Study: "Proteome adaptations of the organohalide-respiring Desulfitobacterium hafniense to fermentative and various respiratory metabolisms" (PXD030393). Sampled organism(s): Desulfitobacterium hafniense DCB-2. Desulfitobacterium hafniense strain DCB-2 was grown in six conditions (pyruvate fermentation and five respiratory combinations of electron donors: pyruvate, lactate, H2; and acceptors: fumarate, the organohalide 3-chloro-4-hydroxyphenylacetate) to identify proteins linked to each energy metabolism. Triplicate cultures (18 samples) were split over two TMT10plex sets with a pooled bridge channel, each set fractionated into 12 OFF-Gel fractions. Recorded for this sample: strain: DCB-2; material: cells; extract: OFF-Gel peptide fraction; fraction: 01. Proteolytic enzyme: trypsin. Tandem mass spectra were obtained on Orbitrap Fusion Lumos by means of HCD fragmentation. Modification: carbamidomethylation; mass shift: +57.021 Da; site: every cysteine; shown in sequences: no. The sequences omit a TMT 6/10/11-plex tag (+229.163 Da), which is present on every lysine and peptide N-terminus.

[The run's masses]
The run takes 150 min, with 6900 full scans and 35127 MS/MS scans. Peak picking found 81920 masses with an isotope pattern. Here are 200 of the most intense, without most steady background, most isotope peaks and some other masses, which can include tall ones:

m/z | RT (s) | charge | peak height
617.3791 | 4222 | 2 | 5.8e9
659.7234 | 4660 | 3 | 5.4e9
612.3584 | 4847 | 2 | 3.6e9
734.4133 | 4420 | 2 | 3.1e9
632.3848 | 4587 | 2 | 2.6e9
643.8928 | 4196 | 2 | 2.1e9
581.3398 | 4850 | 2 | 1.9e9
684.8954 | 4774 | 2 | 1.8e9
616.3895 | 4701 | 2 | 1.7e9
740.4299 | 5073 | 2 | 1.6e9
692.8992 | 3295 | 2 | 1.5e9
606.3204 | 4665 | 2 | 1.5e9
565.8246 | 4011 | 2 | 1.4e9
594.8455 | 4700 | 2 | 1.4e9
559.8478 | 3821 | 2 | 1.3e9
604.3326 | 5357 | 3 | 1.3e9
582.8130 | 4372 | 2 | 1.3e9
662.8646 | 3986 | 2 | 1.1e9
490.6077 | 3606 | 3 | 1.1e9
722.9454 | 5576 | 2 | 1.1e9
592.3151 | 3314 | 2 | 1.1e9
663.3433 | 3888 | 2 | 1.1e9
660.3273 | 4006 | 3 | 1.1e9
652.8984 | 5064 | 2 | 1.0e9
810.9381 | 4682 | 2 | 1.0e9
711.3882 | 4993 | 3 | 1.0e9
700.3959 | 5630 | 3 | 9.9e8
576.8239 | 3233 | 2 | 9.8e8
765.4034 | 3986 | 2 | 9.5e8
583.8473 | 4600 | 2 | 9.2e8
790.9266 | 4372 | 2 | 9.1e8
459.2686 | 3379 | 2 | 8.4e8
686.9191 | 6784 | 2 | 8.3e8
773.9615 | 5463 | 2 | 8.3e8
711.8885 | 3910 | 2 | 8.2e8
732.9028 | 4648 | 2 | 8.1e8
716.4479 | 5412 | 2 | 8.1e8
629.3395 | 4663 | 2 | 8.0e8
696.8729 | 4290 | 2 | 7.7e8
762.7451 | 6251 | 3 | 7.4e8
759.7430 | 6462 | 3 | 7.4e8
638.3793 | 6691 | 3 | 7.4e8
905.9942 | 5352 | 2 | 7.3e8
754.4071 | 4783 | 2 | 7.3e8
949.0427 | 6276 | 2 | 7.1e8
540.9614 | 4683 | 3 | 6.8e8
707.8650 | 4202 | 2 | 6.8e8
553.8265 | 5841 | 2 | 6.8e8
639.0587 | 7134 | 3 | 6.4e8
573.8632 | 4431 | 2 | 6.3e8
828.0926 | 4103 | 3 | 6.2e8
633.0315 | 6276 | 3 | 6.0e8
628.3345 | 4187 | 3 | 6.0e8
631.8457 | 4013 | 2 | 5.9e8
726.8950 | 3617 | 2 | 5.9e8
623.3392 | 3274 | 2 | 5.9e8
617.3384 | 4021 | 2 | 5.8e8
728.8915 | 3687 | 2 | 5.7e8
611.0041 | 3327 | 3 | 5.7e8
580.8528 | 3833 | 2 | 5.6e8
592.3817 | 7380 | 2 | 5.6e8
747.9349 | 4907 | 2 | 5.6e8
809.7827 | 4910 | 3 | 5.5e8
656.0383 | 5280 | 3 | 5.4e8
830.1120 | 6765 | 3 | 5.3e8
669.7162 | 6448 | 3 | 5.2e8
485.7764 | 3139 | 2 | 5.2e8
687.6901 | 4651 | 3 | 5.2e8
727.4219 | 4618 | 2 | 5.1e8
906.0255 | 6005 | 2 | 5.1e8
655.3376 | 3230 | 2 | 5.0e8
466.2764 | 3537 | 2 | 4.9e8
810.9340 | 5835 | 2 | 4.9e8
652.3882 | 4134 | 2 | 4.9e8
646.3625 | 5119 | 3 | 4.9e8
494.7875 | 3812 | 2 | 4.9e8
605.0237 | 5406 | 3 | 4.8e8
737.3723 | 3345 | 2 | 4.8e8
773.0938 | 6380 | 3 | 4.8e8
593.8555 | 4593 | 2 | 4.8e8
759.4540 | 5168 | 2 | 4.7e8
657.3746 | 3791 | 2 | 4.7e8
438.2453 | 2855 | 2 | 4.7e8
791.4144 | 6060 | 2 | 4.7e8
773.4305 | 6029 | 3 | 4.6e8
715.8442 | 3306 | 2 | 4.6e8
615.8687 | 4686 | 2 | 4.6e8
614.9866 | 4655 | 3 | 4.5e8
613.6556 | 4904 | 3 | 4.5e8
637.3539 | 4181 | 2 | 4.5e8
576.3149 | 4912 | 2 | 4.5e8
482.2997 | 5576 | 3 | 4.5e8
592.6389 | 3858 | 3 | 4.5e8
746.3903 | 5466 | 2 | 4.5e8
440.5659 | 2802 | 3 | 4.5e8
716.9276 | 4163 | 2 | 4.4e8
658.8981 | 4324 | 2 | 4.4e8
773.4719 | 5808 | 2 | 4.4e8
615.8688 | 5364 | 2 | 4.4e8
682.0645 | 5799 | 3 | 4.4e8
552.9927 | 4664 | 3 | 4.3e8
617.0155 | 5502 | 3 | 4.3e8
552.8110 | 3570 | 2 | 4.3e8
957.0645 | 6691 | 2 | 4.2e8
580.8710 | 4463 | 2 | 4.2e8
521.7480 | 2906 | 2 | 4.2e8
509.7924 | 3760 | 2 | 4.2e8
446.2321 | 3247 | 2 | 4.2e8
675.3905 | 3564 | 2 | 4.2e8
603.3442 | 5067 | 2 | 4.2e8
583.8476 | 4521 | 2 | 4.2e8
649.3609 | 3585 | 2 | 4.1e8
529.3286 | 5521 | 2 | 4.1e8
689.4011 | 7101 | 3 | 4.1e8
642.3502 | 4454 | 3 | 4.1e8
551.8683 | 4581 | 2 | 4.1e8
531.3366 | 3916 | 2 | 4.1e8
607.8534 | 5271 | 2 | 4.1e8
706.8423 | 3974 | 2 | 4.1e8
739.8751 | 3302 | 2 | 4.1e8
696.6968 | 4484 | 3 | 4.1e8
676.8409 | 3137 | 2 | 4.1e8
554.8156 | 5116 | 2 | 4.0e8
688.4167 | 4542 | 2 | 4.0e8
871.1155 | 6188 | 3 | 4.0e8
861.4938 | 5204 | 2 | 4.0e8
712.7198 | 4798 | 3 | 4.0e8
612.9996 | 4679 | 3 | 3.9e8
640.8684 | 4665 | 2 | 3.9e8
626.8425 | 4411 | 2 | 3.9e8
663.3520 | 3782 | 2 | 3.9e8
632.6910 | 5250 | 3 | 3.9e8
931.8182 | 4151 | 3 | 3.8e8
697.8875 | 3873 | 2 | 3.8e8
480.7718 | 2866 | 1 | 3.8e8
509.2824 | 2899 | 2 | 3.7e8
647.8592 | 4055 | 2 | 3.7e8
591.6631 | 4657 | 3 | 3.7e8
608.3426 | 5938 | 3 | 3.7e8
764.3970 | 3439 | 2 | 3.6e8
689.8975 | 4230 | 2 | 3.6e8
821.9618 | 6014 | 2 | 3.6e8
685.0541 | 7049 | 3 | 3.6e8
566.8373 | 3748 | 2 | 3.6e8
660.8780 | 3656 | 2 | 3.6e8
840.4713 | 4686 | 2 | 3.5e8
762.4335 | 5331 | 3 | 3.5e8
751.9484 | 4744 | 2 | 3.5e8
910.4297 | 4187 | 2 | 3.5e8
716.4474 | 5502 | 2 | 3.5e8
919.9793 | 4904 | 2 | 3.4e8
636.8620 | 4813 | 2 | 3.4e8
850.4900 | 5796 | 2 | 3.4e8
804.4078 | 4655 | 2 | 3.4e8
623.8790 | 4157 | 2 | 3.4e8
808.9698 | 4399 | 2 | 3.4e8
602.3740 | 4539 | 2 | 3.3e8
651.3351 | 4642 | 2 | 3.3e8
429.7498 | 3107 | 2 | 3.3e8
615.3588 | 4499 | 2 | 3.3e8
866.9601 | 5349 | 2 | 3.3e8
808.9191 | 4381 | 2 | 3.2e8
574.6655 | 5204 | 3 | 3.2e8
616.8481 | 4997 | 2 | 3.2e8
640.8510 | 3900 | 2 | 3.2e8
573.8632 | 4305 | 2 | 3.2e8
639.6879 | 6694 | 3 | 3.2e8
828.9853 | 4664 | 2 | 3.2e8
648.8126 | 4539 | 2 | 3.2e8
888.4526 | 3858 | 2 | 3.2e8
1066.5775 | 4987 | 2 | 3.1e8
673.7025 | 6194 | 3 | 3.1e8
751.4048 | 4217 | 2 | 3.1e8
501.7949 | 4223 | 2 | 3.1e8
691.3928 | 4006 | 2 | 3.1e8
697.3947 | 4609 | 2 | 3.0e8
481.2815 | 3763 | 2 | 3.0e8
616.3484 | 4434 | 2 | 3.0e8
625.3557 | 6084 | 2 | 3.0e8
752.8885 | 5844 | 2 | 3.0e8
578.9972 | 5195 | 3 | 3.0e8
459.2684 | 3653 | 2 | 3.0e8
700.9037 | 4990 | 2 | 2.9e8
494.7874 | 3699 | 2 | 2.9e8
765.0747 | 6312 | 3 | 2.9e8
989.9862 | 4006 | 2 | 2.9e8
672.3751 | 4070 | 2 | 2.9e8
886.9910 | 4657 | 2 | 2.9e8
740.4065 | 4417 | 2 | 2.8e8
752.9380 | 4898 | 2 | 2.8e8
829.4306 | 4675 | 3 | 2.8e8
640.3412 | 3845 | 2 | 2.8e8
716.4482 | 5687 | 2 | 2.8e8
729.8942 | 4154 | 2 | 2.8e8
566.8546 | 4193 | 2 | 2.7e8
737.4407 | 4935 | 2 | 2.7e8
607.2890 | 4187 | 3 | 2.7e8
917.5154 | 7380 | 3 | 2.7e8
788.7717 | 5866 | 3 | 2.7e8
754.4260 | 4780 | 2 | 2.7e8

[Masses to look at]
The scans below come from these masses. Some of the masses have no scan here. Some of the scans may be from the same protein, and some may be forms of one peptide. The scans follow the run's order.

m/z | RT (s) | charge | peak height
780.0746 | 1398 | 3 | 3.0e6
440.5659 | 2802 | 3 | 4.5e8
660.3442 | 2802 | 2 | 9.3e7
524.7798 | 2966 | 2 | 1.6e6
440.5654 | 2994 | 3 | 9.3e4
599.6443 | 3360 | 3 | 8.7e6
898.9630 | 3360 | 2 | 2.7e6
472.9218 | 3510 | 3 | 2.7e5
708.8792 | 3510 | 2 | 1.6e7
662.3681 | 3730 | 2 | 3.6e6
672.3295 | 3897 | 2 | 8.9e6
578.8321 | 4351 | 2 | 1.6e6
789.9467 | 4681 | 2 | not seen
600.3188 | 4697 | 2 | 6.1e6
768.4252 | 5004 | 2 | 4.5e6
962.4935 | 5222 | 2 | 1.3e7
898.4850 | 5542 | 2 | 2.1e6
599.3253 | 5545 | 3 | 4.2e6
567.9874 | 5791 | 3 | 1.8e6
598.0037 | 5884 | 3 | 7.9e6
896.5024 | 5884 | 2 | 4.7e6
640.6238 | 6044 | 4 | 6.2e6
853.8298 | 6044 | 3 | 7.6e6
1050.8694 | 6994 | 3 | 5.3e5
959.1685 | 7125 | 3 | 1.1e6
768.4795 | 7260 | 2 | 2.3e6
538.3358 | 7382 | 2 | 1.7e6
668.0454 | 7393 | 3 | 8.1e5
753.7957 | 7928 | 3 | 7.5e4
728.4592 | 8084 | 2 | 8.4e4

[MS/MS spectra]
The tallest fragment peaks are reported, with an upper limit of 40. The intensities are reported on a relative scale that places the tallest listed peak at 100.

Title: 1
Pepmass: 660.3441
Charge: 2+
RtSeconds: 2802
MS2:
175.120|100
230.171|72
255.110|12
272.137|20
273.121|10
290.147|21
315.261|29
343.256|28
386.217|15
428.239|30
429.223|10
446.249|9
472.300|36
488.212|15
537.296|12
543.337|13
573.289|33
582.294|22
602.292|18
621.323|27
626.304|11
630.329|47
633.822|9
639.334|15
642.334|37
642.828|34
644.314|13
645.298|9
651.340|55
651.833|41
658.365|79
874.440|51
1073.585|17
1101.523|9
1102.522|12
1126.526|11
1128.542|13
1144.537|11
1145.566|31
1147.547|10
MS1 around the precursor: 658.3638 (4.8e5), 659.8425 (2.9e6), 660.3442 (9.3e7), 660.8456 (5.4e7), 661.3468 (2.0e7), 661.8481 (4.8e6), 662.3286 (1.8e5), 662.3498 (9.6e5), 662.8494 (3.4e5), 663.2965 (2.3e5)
Suggested sequence: IEADTDRDR
Match probability: 99%
Not ruled out: none
Protein: ATP-dependent Clp protease proteolytic subunit 2 (clpP2, Q24S49)
Fragment matches: y_1 at 175.120; b_4 at 658.365; cleaved tag at 230.171; precursor-H2O^2 at 651.340; b_6 at 874.440; precursor-NH3^2 at 651.833; b_2 at 472.300; b_8^2 at 573.289; b_8 at 1145.566; y_3-H2O at 428.239; a_1 at 315.261; b_1 at 343.256; y_2 at 290.147; y_2-H2O at 272.137; internal-DTDR at 488.212; b_3 at 543.337; y_5-H2O at 644.314; b_8-NH3 at 1128.542; y_3-NH3 at 429.223; y_2-NH3 at 273.121; y_5-NH3 at 645.298; y_3 at 446.249

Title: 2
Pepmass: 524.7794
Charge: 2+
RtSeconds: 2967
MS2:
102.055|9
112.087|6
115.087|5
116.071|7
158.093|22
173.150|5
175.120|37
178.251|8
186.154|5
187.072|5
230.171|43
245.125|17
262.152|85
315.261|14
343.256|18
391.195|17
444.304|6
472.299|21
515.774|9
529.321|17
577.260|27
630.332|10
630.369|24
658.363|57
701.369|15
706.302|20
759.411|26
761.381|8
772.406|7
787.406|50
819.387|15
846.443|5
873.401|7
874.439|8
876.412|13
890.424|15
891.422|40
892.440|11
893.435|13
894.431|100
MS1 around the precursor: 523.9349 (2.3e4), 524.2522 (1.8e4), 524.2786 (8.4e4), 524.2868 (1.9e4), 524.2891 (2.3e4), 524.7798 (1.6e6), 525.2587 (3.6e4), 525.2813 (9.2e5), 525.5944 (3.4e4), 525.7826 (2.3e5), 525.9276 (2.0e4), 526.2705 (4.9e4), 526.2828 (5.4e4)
Compared with scan 1, this peptide measures about 271.13 Da lighter. Recurring here: that scan's b_1, b_2, b_4, b_6 and y_1.
Suggested sequence: IEADTDR
Match probability: 98%
Not ruled out: none
Protein: ATP-dependent Clp protease proteolytic subunit 2 (clpP2, Q24S49)
Fragment matches: b_4 at 658.363; cleaved tag at 230.171; y_1 at 175.120; y_5 at 577.260; b_5 at 759.411; a_4 at 630.369; y_1-NH3 at 158.093; b_2 at 472.299; y_6 at 706.302; b_1 at 343.256; y_3 at 391.195; a_1 at 315.261; precursor-H2O^2 at 515.774; imm(E) at 102.055; b_6 at 874.439; a_2 at 444.304; imm(R-NH3) at 112.087; a_6 at 846.443

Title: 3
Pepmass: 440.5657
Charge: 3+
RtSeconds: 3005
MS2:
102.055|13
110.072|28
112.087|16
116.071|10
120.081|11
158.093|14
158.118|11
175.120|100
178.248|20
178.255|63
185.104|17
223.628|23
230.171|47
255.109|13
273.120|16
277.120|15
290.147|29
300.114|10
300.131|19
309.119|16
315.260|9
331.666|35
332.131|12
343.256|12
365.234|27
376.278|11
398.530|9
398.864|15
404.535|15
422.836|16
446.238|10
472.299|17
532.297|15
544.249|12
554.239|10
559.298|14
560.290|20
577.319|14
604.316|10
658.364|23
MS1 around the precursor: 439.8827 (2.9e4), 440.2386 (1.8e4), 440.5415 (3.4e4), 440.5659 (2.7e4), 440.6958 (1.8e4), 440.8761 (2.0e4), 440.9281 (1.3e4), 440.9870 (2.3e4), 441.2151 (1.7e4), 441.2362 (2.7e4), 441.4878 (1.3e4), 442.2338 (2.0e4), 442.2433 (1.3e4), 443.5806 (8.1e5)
Same neutral mass as scan 1, at another charge, but 3 min later. Recurring here: scan 1's b_1, b_2, b_4, y_1 and y_2.
Suggested sequence: IEADTDRDR
Match probability: 99%
Not ruled out: none
Protein: ATP-dependent Clp protease proteolytic subunit 2 (clpP2, Q24S49)
Fragment matches: y_1 at 175.120; cleaved tag at 230.171; y_5^2 at 331.666; y_2 at 290.147; b_4 at 658.364; y_3^2 at 223.628; b_2 at 472.299; y_2-NH3 at 273.120; imm(R-NH3) at 112.087; y_1-NH3 at 158.093; imm(E) at 102.055; b_1 at 343.256; y_4-NH3 at 544.249; a_1 at 315.260

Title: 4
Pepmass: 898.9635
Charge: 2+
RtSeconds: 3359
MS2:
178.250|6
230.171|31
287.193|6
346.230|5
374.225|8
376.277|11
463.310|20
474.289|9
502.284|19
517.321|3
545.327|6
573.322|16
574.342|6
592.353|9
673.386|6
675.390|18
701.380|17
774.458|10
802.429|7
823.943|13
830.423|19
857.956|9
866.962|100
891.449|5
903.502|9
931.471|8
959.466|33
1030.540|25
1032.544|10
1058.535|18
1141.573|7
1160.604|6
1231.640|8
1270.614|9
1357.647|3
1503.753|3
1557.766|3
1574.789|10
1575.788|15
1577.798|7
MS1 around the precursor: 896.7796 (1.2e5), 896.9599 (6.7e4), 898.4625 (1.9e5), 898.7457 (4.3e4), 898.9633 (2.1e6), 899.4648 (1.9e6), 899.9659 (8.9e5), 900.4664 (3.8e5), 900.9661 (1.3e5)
Suggested sequence: GSQAQEEVM[+15.9949]ESK
Match probability: 99%
Not ruled out: none
Protein: Ribosomal RNA small subunit methyltransferase G (rsmG, Q24MA0)
Fragment matches: precursor-CH4SO^2 at 866.962; b_7 at 959.466; cleaved tag at 230.171; a_8 at 1030.540; y_2 at 463.310; b_3 at 502.284; b_6 at 830.423; b_8 at 1058.535; y_4-CH4SO at 675.390; b_5 at 701.380; b_4 at 573.322; y_1 at 376.277; y_7-CH4SO at 1032.544; y_5-CH4SO at 774.458; y_3 at 592.353; b_10-CH4SO at 1270.614; a_3 at 474.289; y_6-CH4SO at 903.502; y_9-CH4SO at 1231.640; b_2 at 374.225; a_7 at 931.471; b_9-CH4SO at 1141.573; a_6 at 802.429; a_4 at 545.327; a_5 at 673.386; b_1 at 287.193; y_3-H2O at 574.342; y_8-CH4SO at 1160.604; a_2 at 346.230; b_11-CH4SO at 1357.647

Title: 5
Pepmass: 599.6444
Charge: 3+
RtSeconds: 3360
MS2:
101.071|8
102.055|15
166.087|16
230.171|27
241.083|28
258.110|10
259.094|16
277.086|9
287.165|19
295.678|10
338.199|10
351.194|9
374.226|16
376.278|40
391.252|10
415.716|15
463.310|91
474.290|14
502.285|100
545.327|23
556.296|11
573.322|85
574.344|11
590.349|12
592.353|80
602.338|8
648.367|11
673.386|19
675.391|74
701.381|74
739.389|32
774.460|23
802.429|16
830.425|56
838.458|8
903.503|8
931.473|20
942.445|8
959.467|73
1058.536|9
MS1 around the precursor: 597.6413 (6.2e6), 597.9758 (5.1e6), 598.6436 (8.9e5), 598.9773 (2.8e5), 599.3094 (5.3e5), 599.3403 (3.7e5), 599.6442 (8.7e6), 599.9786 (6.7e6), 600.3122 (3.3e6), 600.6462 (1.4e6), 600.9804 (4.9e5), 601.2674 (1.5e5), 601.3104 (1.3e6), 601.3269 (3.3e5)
The same neutral mass as scan 4, at another charge and at about the same time. Shared peaks include scan 4's b_4, b_5, b_6, b_7, b_8, y_1, y_2 and y_3.
Suggested sequence: GSQAQEEVM[+15.9949]ESK
Match probability: 99%
Not ruled out: none
Protein: Ribosomal RNA small subunit methyltransferase G (rsmG, Q24MA0)
Fragment matches: b_3 at 502.285; y_2 at 463.310; b_4 at 573.322; y_3 at 592.353; y_4-CH4SO at 675.391; b_5 at 701.381; b_7 at 959.467; b_6 at 830.425; y_1 at 376.278; y_4 at 739.389; internal-EE-H2O at 241.083; cleaved tag at 230.171; a_4 at 545.327; y_5-CH4SO at 774.460; a_7 at 931.473; a_5 at 673.386; internal-EE at 259.094; a_6 at 802.429; b_2 at 374.226; imm(E) at 102.055; a_3 at 474.290; b_4-NH3 at 556.296; y_3-H2O at 574.344; internal-QE at 258.110; internal-M[+15.9949]E at 277.086; b_8 at 1058.536; y_6-CH4SO at 903.503; b_7-NH3 at 942.445; y_5 at 838.458; imm(Q) at 101.071

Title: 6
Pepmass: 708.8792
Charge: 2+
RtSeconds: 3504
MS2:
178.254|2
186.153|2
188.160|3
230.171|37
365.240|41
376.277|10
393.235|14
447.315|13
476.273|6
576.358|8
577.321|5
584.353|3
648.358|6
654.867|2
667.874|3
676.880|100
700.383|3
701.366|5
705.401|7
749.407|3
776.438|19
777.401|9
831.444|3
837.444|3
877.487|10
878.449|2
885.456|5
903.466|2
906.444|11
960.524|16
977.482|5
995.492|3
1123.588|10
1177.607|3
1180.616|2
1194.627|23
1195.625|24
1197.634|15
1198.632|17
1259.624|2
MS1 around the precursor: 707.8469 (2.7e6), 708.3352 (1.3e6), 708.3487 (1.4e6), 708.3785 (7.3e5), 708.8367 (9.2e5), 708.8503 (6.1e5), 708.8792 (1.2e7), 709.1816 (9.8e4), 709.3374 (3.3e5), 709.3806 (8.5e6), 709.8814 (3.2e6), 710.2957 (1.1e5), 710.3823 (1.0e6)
Suggested sequence: YM[+15.9949]TAEEAK
Match probability: 99%
Not ruled out: none
Protein: ATP-dependent Clp protease proteolytic subunit 2 (clpP2, Q24S49)
Fragment matches: precursor-CH4SO^2 at 676.880; a_1 at 365.240; cleaved tag at 230.171; y_5 at 776.438; y_7-CH4SO at 960.524; b_1 at 393.235; y_2 at 447.315; b_6-CH4SO at 906.444; y_1 at 376.277; y_6 at 877.487; b_5-CH4SO at 777.401; y_3 at 576.358; y_4 at 705.401; b_2-CH4SO at 476.273; b_4-CH4SO at 648.358; b_7-CH4SO at 977.482; b_3-CH4SO at 577.321

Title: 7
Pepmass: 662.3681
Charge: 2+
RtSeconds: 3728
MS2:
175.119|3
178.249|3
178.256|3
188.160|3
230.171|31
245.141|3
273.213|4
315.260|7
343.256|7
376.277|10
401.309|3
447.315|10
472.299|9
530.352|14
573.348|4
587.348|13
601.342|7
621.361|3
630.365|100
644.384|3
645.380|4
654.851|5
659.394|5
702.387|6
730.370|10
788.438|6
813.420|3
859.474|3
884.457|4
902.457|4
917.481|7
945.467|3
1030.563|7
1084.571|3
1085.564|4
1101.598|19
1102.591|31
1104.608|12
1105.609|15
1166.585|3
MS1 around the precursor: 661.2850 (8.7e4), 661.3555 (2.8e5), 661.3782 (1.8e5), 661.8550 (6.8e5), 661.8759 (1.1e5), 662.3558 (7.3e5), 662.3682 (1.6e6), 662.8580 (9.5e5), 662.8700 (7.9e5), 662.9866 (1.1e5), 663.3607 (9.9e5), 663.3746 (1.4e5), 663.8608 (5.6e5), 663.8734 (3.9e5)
Suggested sequence: IEEAM[+15.9949]EK
Match probability: 40%
Not ruled out: none
Protein: DUF3231 family protein (Dhaf_1434, B8FNW3), if the peptide is right
Fragment matches: precursor-CH4SO^2 at 630.365; cleaved tag at 230.171; y_1 at 376.277; b_2 at 472.299; b_1 at 343.256; y_6-CH4SO at 917.481; b_3 at 601.342; a_1 at 315.260; y_5-CH4SO at 788.438; y_4-CH4SO at 659.394; a_3 at 573.348; b_6-CH4SO at 884.457

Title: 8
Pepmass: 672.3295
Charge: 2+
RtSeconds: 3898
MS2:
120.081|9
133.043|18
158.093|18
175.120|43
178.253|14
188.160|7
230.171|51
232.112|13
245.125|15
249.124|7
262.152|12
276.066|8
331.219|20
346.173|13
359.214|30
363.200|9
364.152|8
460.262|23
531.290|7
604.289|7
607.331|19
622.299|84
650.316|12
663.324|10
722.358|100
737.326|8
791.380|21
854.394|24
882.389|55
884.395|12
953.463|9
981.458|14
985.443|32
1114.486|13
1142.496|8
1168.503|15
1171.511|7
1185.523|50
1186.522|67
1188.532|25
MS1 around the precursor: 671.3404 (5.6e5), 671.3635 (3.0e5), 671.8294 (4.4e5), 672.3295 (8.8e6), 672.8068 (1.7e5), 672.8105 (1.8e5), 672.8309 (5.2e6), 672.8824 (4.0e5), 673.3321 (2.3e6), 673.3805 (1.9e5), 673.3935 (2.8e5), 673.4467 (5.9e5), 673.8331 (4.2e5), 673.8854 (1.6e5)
Suggested sequence: ETFDCVTSR
Match probability: 99%
Not ruled out: none
Protein: Ribosomal RNA small subunit methyltransferase G (rsmG, Q24MA0)
Fragment matches: b_4 at 722.358; y_5 at 622.299; b_5 at 882.389; cleaved tag at 230.171; y_1 at 175.120; y_8 at 985.443; b_1 at 359.214; a_5 at 854.394; b_2 at 460.262; a_1 at 331.219; b_3 at 607.331; y_1-NH3 at 158.093; imm(C(cam)) at 133.043; y_2-NH3 at 245.125; b_6 at 981.458; y_3-NH3 at 346.173; y_7 at 884.395; y_2 at 262.152; precursor-H2O^2 at 663.324; a_6 at 953.463; imm(F) at 120.081; y_3 at 363.200; internal-TFD at 364.152; y_6 at 737.326; internal-DC at 276.066; y_5-H2O at 604.289; internal-TF at 249.124

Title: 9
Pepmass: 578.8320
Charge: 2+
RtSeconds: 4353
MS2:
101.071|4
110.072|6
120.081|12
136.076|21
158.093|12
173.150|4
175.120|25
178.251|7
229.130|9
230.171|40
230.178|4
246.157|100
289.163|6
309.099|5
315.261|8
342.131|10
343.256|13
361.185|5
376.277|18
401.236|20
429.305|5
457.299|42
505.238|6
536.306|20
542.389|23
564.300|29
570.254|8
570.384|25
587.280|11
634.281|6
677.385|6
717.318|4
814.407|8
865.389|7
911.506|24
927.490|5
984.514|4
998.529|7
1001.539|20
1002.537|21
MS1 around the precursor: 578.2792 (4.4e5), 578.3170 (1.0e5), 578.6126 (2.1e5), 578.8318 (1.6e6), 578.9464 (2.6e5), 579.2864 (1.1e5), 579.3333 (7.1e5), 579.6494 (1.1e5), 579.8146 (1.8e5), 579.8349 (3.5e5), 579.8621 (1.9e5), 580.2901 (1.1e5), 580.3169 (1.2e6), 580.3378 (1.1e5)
Suggested sequence: LNIPEDAR
Match probability: 99%
Not ruled out: none
Protein: DUF3231 family protein (Dhaf_1434, B8FNW3)
Fragment matches: y_2 at 246.157; b_2 at 457.299; cleaved tag at 230.171; b_3 at 570.384; y_1 at 175.120; b_6 at 911.506; a_3 at 542.389; b_1 at 343.256; y_1-NH3 at 158.093; y_5 at 587.280; internal-PED at 342.131; y_2-NH3 at 229.130; y_5-NH3 at 570.254; a_1 at 315.261; y_7 at 814.407; y_3 at 361.185; a_2 at 429.305

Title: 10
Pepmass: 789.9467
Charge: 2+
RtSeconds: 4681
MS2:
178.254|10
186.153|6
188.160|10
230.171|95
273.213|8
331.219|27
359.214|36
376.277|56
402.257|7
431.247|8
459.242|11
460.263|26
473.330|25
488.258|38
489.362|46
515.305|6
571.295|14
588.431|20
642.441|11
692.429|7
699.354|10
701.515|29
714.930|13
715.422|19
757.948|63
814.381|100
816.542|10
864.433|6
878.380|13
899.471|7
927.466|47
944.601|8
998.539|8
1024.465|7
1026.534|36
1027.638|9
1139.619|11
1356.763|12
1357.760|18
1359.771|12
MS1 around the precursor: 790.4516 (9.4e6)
Suggested sequence: EEM[+15.9949]QDLVLK
Match probability: 99%
Not ruled out: none
Protein: ABC transporter related (Dhaf_2657, B8FW71)
Fragment matches: b_5-CH4SO at 814.381; cleaved tag at 230.171; precursor-CH4SO^2 at 757.948; y_1 at 376.277; b_6-CH4SO at 927.466; y_2 at 489.362; b_2 at 488.258; b_7-CH4SO at 1026.534; b_1 at 359.214; y_4 at 701.515; a_1 at 331.219; a_2 at 460.263; y_3 at 588.431; b_3-CH4SO at 571.295; b_5 at 878.380; b_8-CH4SO at 1139.619; b_4-CH4SO at 699.354; y_5 at 816.542; y_7-CH4SO at 1027.638; y_6 at 944.601

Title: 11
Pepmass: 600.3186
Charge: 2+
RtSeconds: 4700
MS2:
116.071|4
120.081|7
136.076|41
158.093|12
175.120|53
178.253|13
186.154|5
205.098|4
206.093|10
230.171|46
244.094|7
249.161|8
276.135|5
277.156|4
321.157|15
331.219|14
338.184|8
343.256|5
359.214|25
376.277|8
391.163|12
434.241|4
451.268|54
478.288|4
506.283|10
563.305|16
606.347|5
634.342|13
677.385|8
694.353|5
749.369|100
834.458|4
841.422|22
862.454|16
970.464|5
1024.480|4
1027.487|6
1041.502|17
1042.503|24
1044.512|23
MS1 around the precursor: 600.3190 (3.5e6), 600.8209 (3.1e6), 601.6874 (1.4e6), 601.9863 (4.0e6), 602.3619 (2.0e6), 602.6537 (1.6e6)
Suggested sequence: EFGADLYR
Match probability: 99%
Not ruled out: none
Protein: Peptidase M24 (Dhaf_1797, B8FQF3)
Fragment matches: b_5 at 749.369; y_3 at 451.268; y_1 at 175.120; cleaved tag at 230.171; imm(Y) at 136.076; b_1 at 359.214; y_7 at 841.422; b_3 at 563.305; b_6 at 862.454; y_2-NH3 at 321.157; a_1 at 331.219; b_4 at 634.342; internal-FGAD at 391.163; y_1-NH3 at 158.093; b_2 at 506.283; internal-LY-CO at 249.161; y_2 at 338.184; imm(F) at 120.081; internal-GAD at 244.094; y_6 at 694.353; internal-FGA at 276.135; a_4 at 606.347; y_3-NH3 at 434.241; a_6 at 834.458; internal-FG at 205.098; internal-LY at 277.156; a_2 at 478.288

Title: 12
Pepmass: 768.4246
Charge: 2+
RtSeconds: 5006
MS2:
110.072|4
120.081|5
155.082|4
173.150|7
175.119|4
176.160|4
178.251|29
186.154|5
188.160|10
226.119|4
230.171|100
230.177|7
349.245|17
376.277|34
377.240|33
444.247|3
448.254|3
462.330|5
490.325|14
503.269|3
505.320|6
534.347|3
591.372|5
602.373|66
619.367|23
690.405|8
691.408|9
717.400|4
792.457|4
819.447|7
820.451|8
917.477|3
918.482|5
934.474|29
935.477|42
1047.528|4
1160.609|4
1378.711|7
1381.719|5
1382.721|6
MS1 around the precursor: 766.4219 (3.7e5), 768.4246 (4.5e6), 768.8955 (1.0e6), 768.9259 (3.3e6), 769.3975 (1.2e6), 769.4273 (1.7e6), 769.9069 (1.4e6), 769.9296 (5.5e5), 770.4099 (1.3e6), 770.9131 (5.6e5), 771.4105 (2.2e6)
Suggested sequence: FLEAEDPEK
Match probability: 99%
Not ruled out: none
Protein: ATP-dependent Clp protease proteolytic subunit 2 (clpP2, Q24S49)
Fragment matches: cleaved tag at 230.171; y_3 at 602.373; y_1 at 376.277; b_1 at 377.240; b_6 at 934.474; b_3 at 619.367; a_1 at 349.245; b_2 at 490.325; b_4 at 690.405; b_5 13C at 820.451; b_5 at 819.447; y_2 at 505.320; a_2 at 462.330; imm(F) at 120.081; a_3 at 591.372; y_4 at 717.400; y_6 at 917.477

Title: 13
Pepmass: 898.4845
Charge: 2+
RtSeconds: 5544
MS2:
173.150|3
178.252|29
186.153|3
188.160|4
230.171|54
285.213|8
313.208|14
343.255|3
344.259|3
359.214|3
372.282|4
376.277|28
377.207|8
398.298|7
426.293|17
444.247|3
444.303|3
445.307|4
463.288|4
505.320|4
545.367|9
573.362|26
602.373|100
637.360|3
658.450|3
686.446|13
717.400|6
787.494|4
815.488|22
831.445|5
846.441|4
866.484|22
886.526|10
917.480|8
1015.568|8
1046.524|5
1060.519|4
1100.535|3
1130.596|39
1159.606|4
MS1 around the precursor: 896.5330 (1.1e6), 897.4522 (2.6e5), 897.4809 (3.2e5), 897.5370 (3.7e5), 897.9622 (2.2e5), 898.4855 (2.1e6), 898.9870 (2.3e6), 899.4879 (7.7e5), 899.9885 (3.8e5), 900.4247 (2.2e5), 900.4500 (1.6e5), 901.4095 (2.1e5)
Against scan 12, this peptide measures about 260.12 Da heavier. Recurring here: that scan's y_1, y_2, y_3, y_4 and y_6. Shifted by that mass: that scan's b_1 to 637.360 (b_3 here).
Suggested sequence: M[+15.9949]LFLEAEDPEK
Match probability: 99%
Not ruled out: none
Protein: ATP-dependent Clp protease proteolytic subunit 2 (clpP2, Q24S49)
Fragment matches: y_3 at 602.373; cleaved tag at 230.171; b_8-CH4SO at 1130.596; y_1 at 376.277; b_3-CH4SO at 573.362; precursor-CH4SO^2 at 866.484; b_5-CH4SO at 815.488; b_2-CH4SO at 426.293; b_4-CH4SO at 686.446; b_6-CH4SO at 886.526; b_1 at 377.207; y_6 at 917.480; b_7-CH4SO at 1015.568; y_4 at 717.400; y_7 at 1046.524; y_8 at 1159.606; y_2 at 505.320; y_5 at 846.441; b_3 at 637.360

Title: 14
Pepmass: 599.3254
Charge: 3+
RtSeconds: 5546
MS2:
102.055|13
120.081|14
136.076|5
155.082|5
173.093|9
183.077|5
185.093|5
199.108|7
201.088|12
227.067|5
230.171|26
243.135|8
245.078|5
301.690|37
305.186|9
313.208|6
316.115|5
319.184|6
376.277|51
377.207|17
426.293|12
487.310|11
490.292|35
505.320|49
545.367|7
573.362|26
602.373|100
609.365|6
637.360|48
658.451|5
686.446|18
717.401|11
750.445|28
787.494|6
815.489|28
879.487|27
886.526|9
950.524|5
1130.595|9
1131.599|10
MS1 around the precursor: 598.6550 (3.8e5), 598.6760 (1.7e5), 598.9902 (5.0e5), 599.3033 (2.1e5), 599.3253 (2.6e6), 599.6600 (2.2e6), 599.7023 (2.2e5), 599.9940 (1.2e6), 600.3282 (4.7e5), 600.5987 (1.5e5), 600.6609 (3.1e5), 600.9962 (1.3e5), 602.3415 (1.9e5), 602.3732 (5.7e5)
Same neutral mass as scan 13, at another charge and at about the same time. Recurring here: that scan's b_1, b_3, y_1, y_2, y_3 and y_4.
Suggested sequence: M[+15.9949]LFLEAEDPEK
Match probability: 99%
Not ruled out: none
Protein: ATP-dependent Clp protease proteolytic subunit 2 (clpP2, Q24S49)
Fragment matches: y_3 at 602.373; y_1 at 376.277; y_2 at 505.320; b_3 at 637.360; y_3^2 at 301.690; b_2 at 490.292; b_4 at 750.445; b_5-CH4SO at 815.489; b_5 at 879.487; b_3-CH4SO at 573.362; cleaved tag at 230.171; b_4-CH4SO at 686.446; b_1 at 377.207; imm(F) at 120.081; imm(E) at 102.055; internal-EA at 201.088; b_2-CH4SO at 426.293; y_4 at 717.401; y_2-H2O at 487.310; b_8-CH4SO 13C at 1131.599; internal-EA-CO at 173.093; b_6-CH4SO at 886.526; b_8-CH4SO at 1130.595; internal-LE at 243.135; a_3 at 609.365; b_6 at 950.524; internal-AED at 316.115; internal-ED-H2O at 227.067; internal-EA-H2O at 183.077; internal-ED at 245.078

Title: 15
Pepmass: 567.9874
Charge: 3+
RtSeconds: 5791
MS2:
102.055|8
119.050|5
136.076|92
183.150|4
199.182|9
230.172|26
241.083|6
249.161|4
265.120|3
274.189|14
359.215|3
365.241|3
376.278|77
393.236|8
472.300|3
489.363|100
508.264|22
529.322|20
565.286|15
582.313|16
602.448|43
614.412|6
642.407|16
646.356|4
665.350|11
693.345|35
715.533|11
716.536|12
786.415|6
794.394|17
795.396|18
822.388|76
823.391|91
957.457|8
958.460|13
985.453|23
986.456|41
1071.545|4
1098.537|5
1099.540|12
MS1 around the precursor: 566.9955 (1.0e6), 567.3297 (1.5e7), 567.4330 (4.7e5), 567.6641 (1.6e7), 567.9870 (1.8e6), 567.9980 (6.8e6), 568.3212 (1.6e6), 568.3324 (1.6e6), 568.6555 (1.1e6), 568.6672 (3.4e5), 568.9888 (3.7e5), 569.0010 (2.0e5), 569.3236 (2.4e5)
Suggested sequence: ELGIPLGM[+15.9949]SVADVR
Match probability: 90%
Not ruled out: none
Protein: Orn/Lys/Arg decarboxylase major region (Dhaf_0181, B8FZG6)
Fragment matches: cleaved tag at 230.172; b_3 at 529.322; b_4 at 642.407; y_2 at 274.189; imm(E) at 102.055; y_8-CH4SO at 786.415; a_4 at 614.412; y_6 at 646.356; b_2 at 472.300; b_1 at 359.215
Apparently also in the isolation window: YDGQEYLILK [z=3] - y_1 at 376.278; y_2 at 489.363; b_2 at 508.264; b_3 at 565.286; y_3 at 602.448; b_4 at 693.345; y_4 at 715.533; b_5 at 822.388; b_6 at 985.453; b_7 at 1098.537

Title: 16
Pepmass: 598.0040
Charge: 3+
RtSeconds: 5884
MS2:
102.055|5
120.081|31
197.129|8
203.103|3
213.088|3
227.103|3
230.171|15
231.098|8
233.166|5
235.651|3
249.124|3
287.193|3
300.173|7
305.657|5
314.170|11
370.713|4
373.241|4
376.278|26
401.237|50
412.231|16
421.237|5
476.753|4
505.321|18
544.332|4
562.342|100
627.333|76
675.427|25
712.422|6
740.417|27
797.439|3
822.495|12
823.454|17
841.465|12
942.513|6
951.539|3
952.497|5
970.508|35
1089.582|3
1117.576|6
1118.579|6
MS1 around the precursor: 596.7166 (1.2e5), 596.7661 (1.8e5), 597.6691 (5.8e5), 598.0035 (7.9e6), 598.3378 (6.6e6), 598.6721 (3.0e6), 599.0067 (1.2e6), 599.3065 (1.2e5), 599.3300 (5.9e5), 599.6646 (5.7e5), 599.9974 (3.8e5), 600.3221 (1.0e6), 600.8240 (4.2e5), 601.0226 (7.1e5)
Suggested sequence: GNPELTEFLGEK
Match probability: 99%
Not ruled out: none
Protein: Orn/Lys/Arg decarboxylase major region (Dhaf_0181, B8FZG6)
Fragment matches: y_3 at 562.342; b_4 at 627.333; b_2 at 401.237; b_7 at 970.508; imm(F) at 120.081; b_5 at 740.417; y_1 at 376.278; y_4 at 675.427; y_2 at 505.321; b_6-H2O at 823.454; cleaved tag at 230.171; y_5 at 822.495; b_6 at 841.465; internal-TE at 231.098; b_8 13C at 1118.579; b_8 at 1117.576; a_5 at 712.422; a_7 at 942.513; imm(E) at 102.055; b_7-H2O at 952.497; a_2 at 373.241; y_3-H2O at 544.332; internal-TE-H2O at 213.088; internal-PE at 227.103; a_8 at 1089.582; internal-TE-CO at 203.103; b_1 at 287.193; y_6 at 951.539

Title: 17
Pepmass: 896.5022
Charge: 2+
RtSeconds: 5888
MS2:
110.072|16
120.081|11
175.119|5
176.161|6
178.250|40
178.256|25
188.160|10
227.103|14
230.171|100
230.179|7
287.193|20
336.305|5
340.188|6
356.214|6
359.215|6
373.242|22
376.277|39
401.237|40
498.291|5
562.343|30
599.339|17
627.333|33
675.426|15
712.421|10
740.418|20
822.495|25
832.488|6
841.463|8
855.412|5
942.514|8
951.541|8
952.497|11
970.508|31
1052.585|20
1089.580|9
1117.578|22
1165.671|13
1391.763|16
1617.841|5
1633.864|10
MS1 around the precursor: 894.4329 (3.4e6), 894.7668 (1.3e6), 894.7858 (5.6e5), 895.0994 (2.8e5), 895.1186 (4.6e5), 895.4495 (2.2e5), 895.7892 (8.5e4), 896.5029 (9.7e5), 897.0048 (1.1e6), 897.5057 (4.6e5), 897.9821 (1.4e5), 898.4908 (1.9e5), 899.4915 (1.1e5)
Same neutral mass as scan 16, at another charge and at about the same time. Recurring here: that scan's b_6, b_7, b_8, y_1, y_3, y_4, y_5 and y_6.
Suggested sequence: GNPELTEFLGEK
Match probability: 99%
Not ruled out: none
Protein: Orn/Lys/Arg decarboxylase major region (Dhaf_0181, B8FZG6)
Fragment matches: cleaved tag at 230.171; b_2 at 401.237; y_1 at 376.277; b_4 at 627.333; b_7 at 970.508; y_3 at 562.343; y_5 at 822.495; a_2 at 373.242; b_8 at 1117.578; b_5 at 740.418; y_7 at 1052.585; b_1 at 287.193; a_4 at 599.339; y_10 at 1391.763; y_4 at 675.426; internal-PE at 227.103; y_8 at 1165.671; b_7-H2O at 952.497; imm(F) at 120.081; a_5 at 712.421; a_8 at 1089.580; b_6 at 841.463; a_7 at 942.514; y_6 at 951.541; internal-PEL at 340.188; b_3 at 498.291

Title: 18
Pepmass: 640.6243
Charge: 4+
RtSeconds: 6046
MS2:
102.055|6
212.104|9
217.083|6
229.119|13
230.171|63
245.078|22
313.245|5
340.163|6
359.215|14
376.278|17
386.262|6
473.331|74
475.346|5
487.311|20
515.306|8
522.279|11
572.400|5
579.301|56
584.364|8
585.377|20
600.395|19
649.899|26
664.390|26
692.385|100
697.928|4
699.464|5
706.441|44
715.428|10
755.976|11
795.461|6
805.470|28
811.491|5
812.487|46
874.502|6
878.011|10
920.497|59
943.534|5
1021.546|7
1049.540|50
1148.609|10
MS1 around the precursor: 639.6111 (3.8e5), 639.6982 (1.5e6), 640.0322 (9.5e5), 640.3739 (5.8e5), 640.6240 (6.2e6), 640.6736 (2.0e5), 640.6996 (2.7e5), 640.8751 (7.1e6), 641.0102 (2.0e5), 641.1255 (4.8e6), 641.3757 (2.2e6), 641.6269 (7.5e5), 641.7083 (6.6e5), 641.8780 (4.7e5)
Suggested sequence: EYGLIDEVLEKPNQPK
Match probability: 99%
Not ruled out: none
Protein: ATP-dependent Clp protease proteolytic subunit 2 (clpP2, Q24S49)
Fragment matches: b_4 at 692.385; y_2 at 473.331; cleaved tag at 230.171; b_6 at 920.497; b_3 at 579.301; b_7 at 1049.540; y_5 at 812.487; y_8^2 at 706.441; b_5 at 805.470; y_7^2 at 649.899; a_4 at 664.390; internal-DE at 245.078; y_6^2 at 585.377; internal-EK at 487.311; internal-LEK at 600.395; y_1 at 376.278; b_1 at 359.215; internal-ID at 229.119; b_2 at 522.279; y_9^2 at 755.976; y_4 at 715.428; b_8 at 1148.609; y_11^2 at 878.011; internal-PN at 212.104; y_3-NH3 at 584.364; a_7 at 1021.546; internal-PNQ at 340.163; imm(E) at 102.055; b_11^2 at 874.502; y_5-NH3 at 795.461; internal-DE-CO at 217.083; y_10-H2O^2 at 811.491; internal-VLEK at 699.464; y_8-NH3^2 at 697.928

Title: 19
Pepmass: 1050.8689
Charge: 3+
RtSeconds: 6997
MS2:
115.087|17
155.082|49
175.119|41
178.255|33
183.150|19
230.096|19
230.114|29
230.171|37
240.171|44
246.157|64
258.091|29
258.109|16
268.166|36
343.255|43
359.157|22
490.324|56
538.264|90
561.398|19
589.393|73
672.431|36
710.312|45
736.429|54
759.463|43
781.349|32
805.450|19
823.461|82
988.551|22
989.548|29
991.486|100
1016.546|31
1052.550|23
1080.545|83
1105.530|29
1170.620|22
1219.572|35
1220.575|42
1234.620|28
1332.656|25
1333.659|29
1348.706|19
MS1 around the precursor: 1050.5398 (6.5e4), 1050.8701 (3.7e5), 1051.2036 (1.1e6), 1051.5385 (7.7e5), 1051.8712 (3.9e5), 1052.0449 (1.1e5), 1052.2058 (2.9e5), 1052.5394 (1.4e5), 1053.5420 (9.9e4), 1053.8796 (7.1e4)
Suggested sequence: IFVM[+15.9949]SPCPGIITQEINNPLAGDYEAR
Match probability: 99%
Not ruled out: none
Protein: ABC transporter related (Dhaf_2657, B8FW71)
Fragment matches: y_9 at 991.486; y_4 at 538.264; b_7 at 1080.545; b_5 at 823.461; b_3 at 589.393; y_2 at 246.157; b_2 at 490.324; b_4 at 736.429; internal-PG at 155.082; y_6 at 710.312; b_1 at 343.255; b_5-CH4SO at 759.463; y_11 13C at 1220.575; y_1 at 175.119; cleaved tag at 230.171; internal-PGI at 268.166; b_4-CH4SO at 672.431; y_11 at 1219.572; y_7 at 781.349; b_7-CH4SO at 1016.546; internal-TQ at 230.114; y_10 at 1105.530; y_12 13C at 1333.659; internal-PC at 258.091; b_9 at 1234.620; y_12 at 1332.656; a_7 at 1052.550; internal-TQE at 359.157; b_9-CH4SO at 1170.620; b_5-H2O at 805.450; a_3 at 561.398; internal-PC-CO at 230.096; internal-QE at 258.109

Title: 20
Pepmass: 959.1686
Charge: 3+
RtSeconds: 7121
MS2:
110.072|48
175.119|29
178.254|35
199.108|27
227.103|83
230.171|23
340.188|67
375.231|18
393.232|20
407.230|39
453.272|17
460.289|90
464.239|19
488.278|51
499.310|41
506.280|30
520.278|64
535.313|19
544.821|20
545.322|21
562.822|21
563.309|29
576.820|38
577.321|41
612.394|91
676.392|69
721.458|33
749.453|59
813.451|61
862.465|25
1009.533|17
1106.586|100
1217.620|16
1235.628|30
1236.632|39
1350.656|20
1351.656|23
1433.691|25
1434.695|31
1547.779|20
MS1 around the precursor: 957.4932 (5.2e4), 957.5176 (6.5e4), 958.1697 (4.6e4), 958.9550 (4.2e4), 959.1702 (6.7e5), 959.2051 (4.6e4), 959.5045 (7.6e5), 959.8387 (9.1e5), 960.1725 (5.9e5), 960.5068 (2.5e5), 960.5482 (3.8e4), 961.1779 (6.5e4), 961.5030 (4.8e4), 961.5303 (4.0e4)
Suggested sequence: SM[+15.9949]VLHPELLLM[+15.9949]DEPFSSLDALTR
Match probability: 99%
Not ruled out: none
Protein: ABC transporter related (Dhaf_2657, B8FW71)
Fragment matches: y_10 at 1106.586; b_4-CH4SO at 612.394; y_4 at 460.289; internal-PE at 227.103; b_4 at 676.392; internal-PEL at 340.188; b_7^2 at 520.278; b_5 at 813.451; b_5-CH4SO at 749.453; imm(H) at 110.072; b_8^2 13C at 577.321; b_3-CH4SO at 499.310; y_11 13C at 1236.632; b_5^2 at 407.230; b_8^2 at 576.820; y_13-CH4SO 13C at 1434.695; y_11 at 1235.628; b_3 at 563.309; y_1 at 175.119; internal-PE-CO at 199.108; y_8 at 862.465; y_13-CH4SO at 1433.691; cleaved tag at 230.171; y_12 13C at 1351.656; y_12 at 1350.656; b_2 at 464.239; a_3 at 535.313; internal-PELL at 453.272; y_9 at 1009.533; y_11-H2O at 1217.620

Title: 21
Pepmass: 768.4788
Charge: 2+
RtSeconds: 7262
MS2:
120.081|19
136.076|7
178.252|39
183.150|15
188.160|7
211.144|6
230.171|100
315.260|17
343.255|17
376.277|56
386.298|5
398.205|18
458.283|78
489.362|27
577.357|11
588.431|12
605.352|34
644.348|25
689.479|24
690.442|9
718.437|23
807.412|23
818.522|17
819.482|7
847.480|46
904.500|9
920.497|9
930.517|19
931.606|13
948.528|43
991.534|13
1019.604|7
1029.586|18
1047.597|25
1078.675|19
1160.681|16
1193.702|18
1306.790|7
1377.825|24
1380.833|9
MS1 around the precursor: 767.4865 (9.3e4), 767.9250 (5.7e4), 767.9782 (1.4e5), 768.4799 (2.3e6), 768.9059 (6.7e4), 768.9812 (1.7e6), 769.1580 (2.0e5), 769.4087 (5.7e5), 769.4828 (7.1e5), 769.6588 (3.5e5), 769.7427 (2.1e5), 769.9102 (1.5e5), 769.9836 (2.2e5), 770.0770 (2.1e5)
Suggested sequence: LDFLETVIK
Match probability: 99%
Not ruled out: none
Protein: Ribosomal RNA small subunit methyltransferase G (rsmG, Q24MA0)
Fragment matches: cleaved tag at 230.171; b_2 at 458.283; y_1 at 376.277; b_5 at 847.480; b_6 at 948.528; b_3 at 605.352; y_2 at 489.362; b_7 at 1047.597; y_4 at 689.479; b_4 at 718.437; y_7 at 1078.675; b_6-H2O at 930.517; imm(F) at 120.081; b_7-H2O at 1029.586; y_8 at 1193.702; a_1 at 315.260; y_5 at 818.522; b_1 at 343.255; b_8 at 1160.681; y_6 at 931.606; y_3 at 588.431; a_3 at 577.357; a_4 at 690.442; a_5 at 819.482; a_7 at 1019.604

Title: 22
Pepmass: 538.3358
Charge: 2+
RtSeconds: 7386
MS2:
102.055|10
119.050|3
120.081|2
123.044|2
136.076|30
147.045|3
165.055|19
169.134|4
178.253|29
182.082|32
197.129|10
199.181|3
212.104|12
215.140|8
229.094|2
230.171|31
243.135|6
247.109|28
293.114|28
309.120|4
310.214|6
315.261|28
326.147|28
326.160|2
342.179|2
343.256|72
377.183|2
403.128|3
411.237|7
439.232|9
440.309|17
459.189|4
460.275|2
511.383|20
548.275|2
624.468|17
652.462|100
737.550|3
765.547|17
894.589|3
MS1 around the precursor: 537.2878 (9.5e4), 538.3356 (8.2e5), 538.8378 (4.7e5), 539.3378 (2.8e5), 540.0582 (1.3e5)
Suggested sequence: LPVLLEY
Match probability: 95%
Not ruled out: none
Protein: Ribosomal RNA small subunit methyltransferase G (rsmG, Q24MA0)
Fragment matches: b_4 at 652.462; b_1 at 343.256; y_1 at 182.082; cleaved tag at 230.171; imm(Y) at 136.076; a_1 at 315.261; y_2-H2O at 293.114; a_3 at 511.383; b_5 at 765.547; a_4 at 624.468; b_2 at 440.309; imm(E) at 102.055; internal-PV at 197.129; internal-LE-CO at 215.140; internal-LE at 243.135; internal-PVL at 310.214; internal-PV-CO at 169.134; a_5 at 737.550; b_6 at 894.589

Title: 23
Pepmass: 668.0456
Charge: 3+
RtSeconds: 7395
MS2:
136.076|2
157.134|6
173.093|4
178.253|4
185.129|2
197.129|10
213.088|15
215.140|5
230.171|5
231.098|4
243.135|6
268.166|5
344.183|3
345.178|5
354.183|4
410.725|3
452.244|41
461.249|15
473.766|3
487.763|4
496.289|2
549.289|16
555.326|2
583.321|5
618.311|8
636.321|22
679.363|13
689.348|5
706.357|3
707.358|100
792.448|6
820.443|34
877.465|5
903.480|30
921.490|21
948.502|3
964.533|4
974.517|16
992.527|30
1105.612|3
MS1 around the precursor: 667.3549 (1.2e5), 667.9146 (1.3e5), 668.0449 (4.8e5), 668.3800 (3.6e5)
Suggested sequence: ITEDIIDYIAYSK
Match probability: 60%
Not ruled out: none
Protein: Orn/Lys/Arg decarboxylase major region (Dhaf_0181, B8FZG6), if the peptide is right
Fragment matches: cleaved tag at 230.171; b_3-H2O at 555.326; imm(Y) at 136.076

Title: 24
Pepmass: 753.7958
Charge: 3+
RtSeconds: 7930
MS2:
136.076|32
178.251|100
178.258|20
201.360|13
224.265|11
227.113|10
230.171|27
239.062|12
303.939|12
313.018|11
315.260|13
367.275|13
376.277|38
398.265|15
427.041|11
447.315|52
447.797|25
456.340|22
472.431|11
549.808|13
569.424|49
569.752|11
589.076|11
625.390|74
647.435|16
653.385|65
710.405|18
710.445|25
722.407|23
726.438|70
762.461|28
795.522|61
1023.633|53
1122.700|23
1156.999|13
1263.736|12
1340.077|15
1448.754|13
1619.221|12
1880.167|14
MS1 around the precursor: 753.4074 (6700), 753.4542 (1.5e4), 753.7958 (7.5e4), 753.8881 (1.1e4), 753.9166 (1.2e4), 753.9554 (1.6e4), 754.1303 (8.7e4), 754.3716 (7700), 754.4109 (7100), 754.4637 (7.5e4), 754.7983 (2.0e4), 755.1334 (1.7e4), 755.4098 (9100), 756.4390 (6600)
Suggested sequence: ILLPEVEVYLVDSLAK
Match probability: 99%
Not ruled out: none
Protein: Ribosomal RNA small subunit methyltransferase G (rsmG, Q24MA0)
Fragment matches: b_5 at 795.522; b_7 at 1023.633; y_2 at 447.315; b_3 at 569.424; y_1 at 376.277; imm(Y) at 136.076; y_5 at 762.461; cleaved tag at 230.171; b_8 at 1122.700; b_2 at 456.340; y_4 at 647.435; a_1 at 315.260

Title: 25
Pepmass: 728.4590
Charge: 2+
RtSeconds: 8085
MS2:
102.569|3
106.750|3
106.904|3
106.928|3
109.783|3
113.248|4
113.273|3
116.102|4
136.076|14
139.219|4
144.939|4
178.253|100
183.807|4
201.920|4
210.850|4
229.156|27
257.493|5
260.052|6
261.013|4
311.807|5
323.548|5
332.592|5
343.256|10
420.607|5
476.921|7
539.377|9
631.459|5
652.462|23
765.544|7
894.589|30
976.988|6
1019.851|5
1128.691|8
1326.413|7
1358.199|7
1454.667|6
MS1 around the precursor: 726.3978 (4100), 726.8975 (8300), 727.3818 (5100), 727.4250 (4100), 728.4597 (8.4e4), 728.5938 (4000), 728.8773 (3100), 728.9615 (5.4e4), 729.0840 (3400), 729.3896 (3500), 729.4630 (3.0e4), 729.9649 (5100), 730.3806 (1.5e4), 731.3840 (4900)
Compared with scan 22, this peptide measures about 380.25 Da heavier. Shared peaks include that scan's b_1, b_4, b_5 and b_6.
Suggested sequence: LPVLLEYAVPL
Match probability: 99%
Not ruled out: none
Protein: Ribosomal RNA small subunit methyltransferase G (rsmG, Q24MA0)
Fragment matches: b_6 at 894.589; y_2 at 229.156; b_4 at 652.462; imm(Y) at 136.076; b_1 at 343.256; b_3 at 539.377; b_8 at 1128.691; b_5 at 765.544

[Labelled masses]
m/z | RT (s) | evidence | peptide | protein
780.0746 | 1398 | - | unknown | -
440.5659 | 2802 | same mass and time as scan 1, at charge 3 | IEADTDRDR | clpP2
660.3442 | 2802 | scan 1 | IEADTDRDR | clpP2
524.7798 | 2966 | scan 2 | IEADTDR | clpP2
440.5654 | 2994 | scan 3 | IEADTDRDR | clpP2
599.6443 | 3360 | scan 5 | GSQAQEEVM[+15.9949]ESK | rsmG
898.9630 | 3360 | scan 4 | GSQAQEEVM[+15.9949]ESK | rsmG
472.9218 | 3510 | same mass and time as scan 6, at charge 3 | YM[+15.9949]TAEEAK | clpP2
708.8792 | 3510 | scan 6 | YM[+15.9949]TAEEAK | clpP2
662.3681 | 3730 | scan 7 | IEEAM[+15.9949]EK (only a guess) | DUF3231 family protein (B8FNW3), if the peptide is right
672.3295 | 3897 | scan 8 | ETFDCVTSR | rsmG
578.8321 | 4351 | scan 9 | LNIPEDAR | DUF3231 family protein (B8FNW3)
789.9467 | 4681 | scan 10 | EEM[+15.9949]QDLVLK | ABC transporter related (B8FW71)
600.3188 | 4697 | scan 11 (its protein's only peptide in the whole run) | EFGADLYR | Peptidase M24 (B8FQF3) (rests on one peptide)
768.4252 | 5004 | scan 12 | FLEAEDPEK | clpP2
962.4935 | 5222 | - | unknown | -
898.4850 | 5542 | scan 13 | M[+15.9949]LFLEAEDPEK | clpP2
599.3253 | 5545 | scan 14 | M[+15.9949]LFLEAEDPEK | clpP2
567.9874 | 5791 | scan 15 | ELGIPLGM[+15.9949]SVADVR | Orn/Lys/Arg decarboxylase major region (B8FZG6)
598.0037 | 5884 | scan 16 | GNPELTEFLGEK | Orn/Lys/Arg decarboxylase major region (B8FZG6)
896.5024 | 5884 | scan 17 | GNPELTEFLGEK | Orn/Lys/Arg decarboxylase major region (B8FZG6)
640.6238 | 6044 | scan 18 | EYGLIDEVLEKPNQPK | clpP2
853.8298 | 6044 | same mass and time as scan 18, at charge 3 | EYGLIDEVLEKPNQPK | clpP2
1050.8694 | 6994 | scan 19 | IFVM[+15.9949]SPCPGIITQEINNPLAGDYEAR | ABC transporter related (B8FW71)
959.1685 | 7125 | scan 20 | SM[+15.9949]VLHPELLLM[+15.9949]DEPFSSLDALTR | ABC transporter related (B8FW71)
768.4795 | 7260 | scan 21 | LDFLETVIK | rsmG
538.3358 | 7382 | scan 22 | LPVLLEY | rsmG
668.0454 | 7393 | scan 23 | ITEDIIDYIAYSK (uncertain) | Orn/Lys/Arg decarboxylase major region (B8FZG6), if the peptide is right
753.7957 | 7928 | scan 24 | ILLPEVEVYLVDSLAK | rsmG
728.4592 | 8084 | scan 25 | LPVLLEYAVPL | rsmG

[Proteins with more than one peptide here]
- Scans 1, 2, 3, 6, 12, 13, 14 and 18: 6 peptides of ATP-dependent Clp protease proteolytic subunit 2 (clpP2, Q24S49). These scans cover residues 49-59 and 169-201 of its 202 residues.
- Scans 4, 5, 8, 21, 22, 24 and 25: 6 peptides of Ribosomal RNA small subunit methyltransferase G (rsmG, Q24MA0). These scans cover residues 90-105, 107-115, 140-148, 153-163 and 175-186 of its 239 residues.
- Scans 10, 19 and 20: 3 peptides of ABC transporter related (Dhaf_2657, B8FW71). These scans cover residues 148-179 and 205-230 of its 254 residues.
- Scans 15, 16 and 17: 2 peptides of Orn/Lys/Arg decarboxylase major region (Dhaf_0181, B8FZG6). These scans cover residues 36-47 and 141-154 of its 483 residues. Scan 23 may belong here too.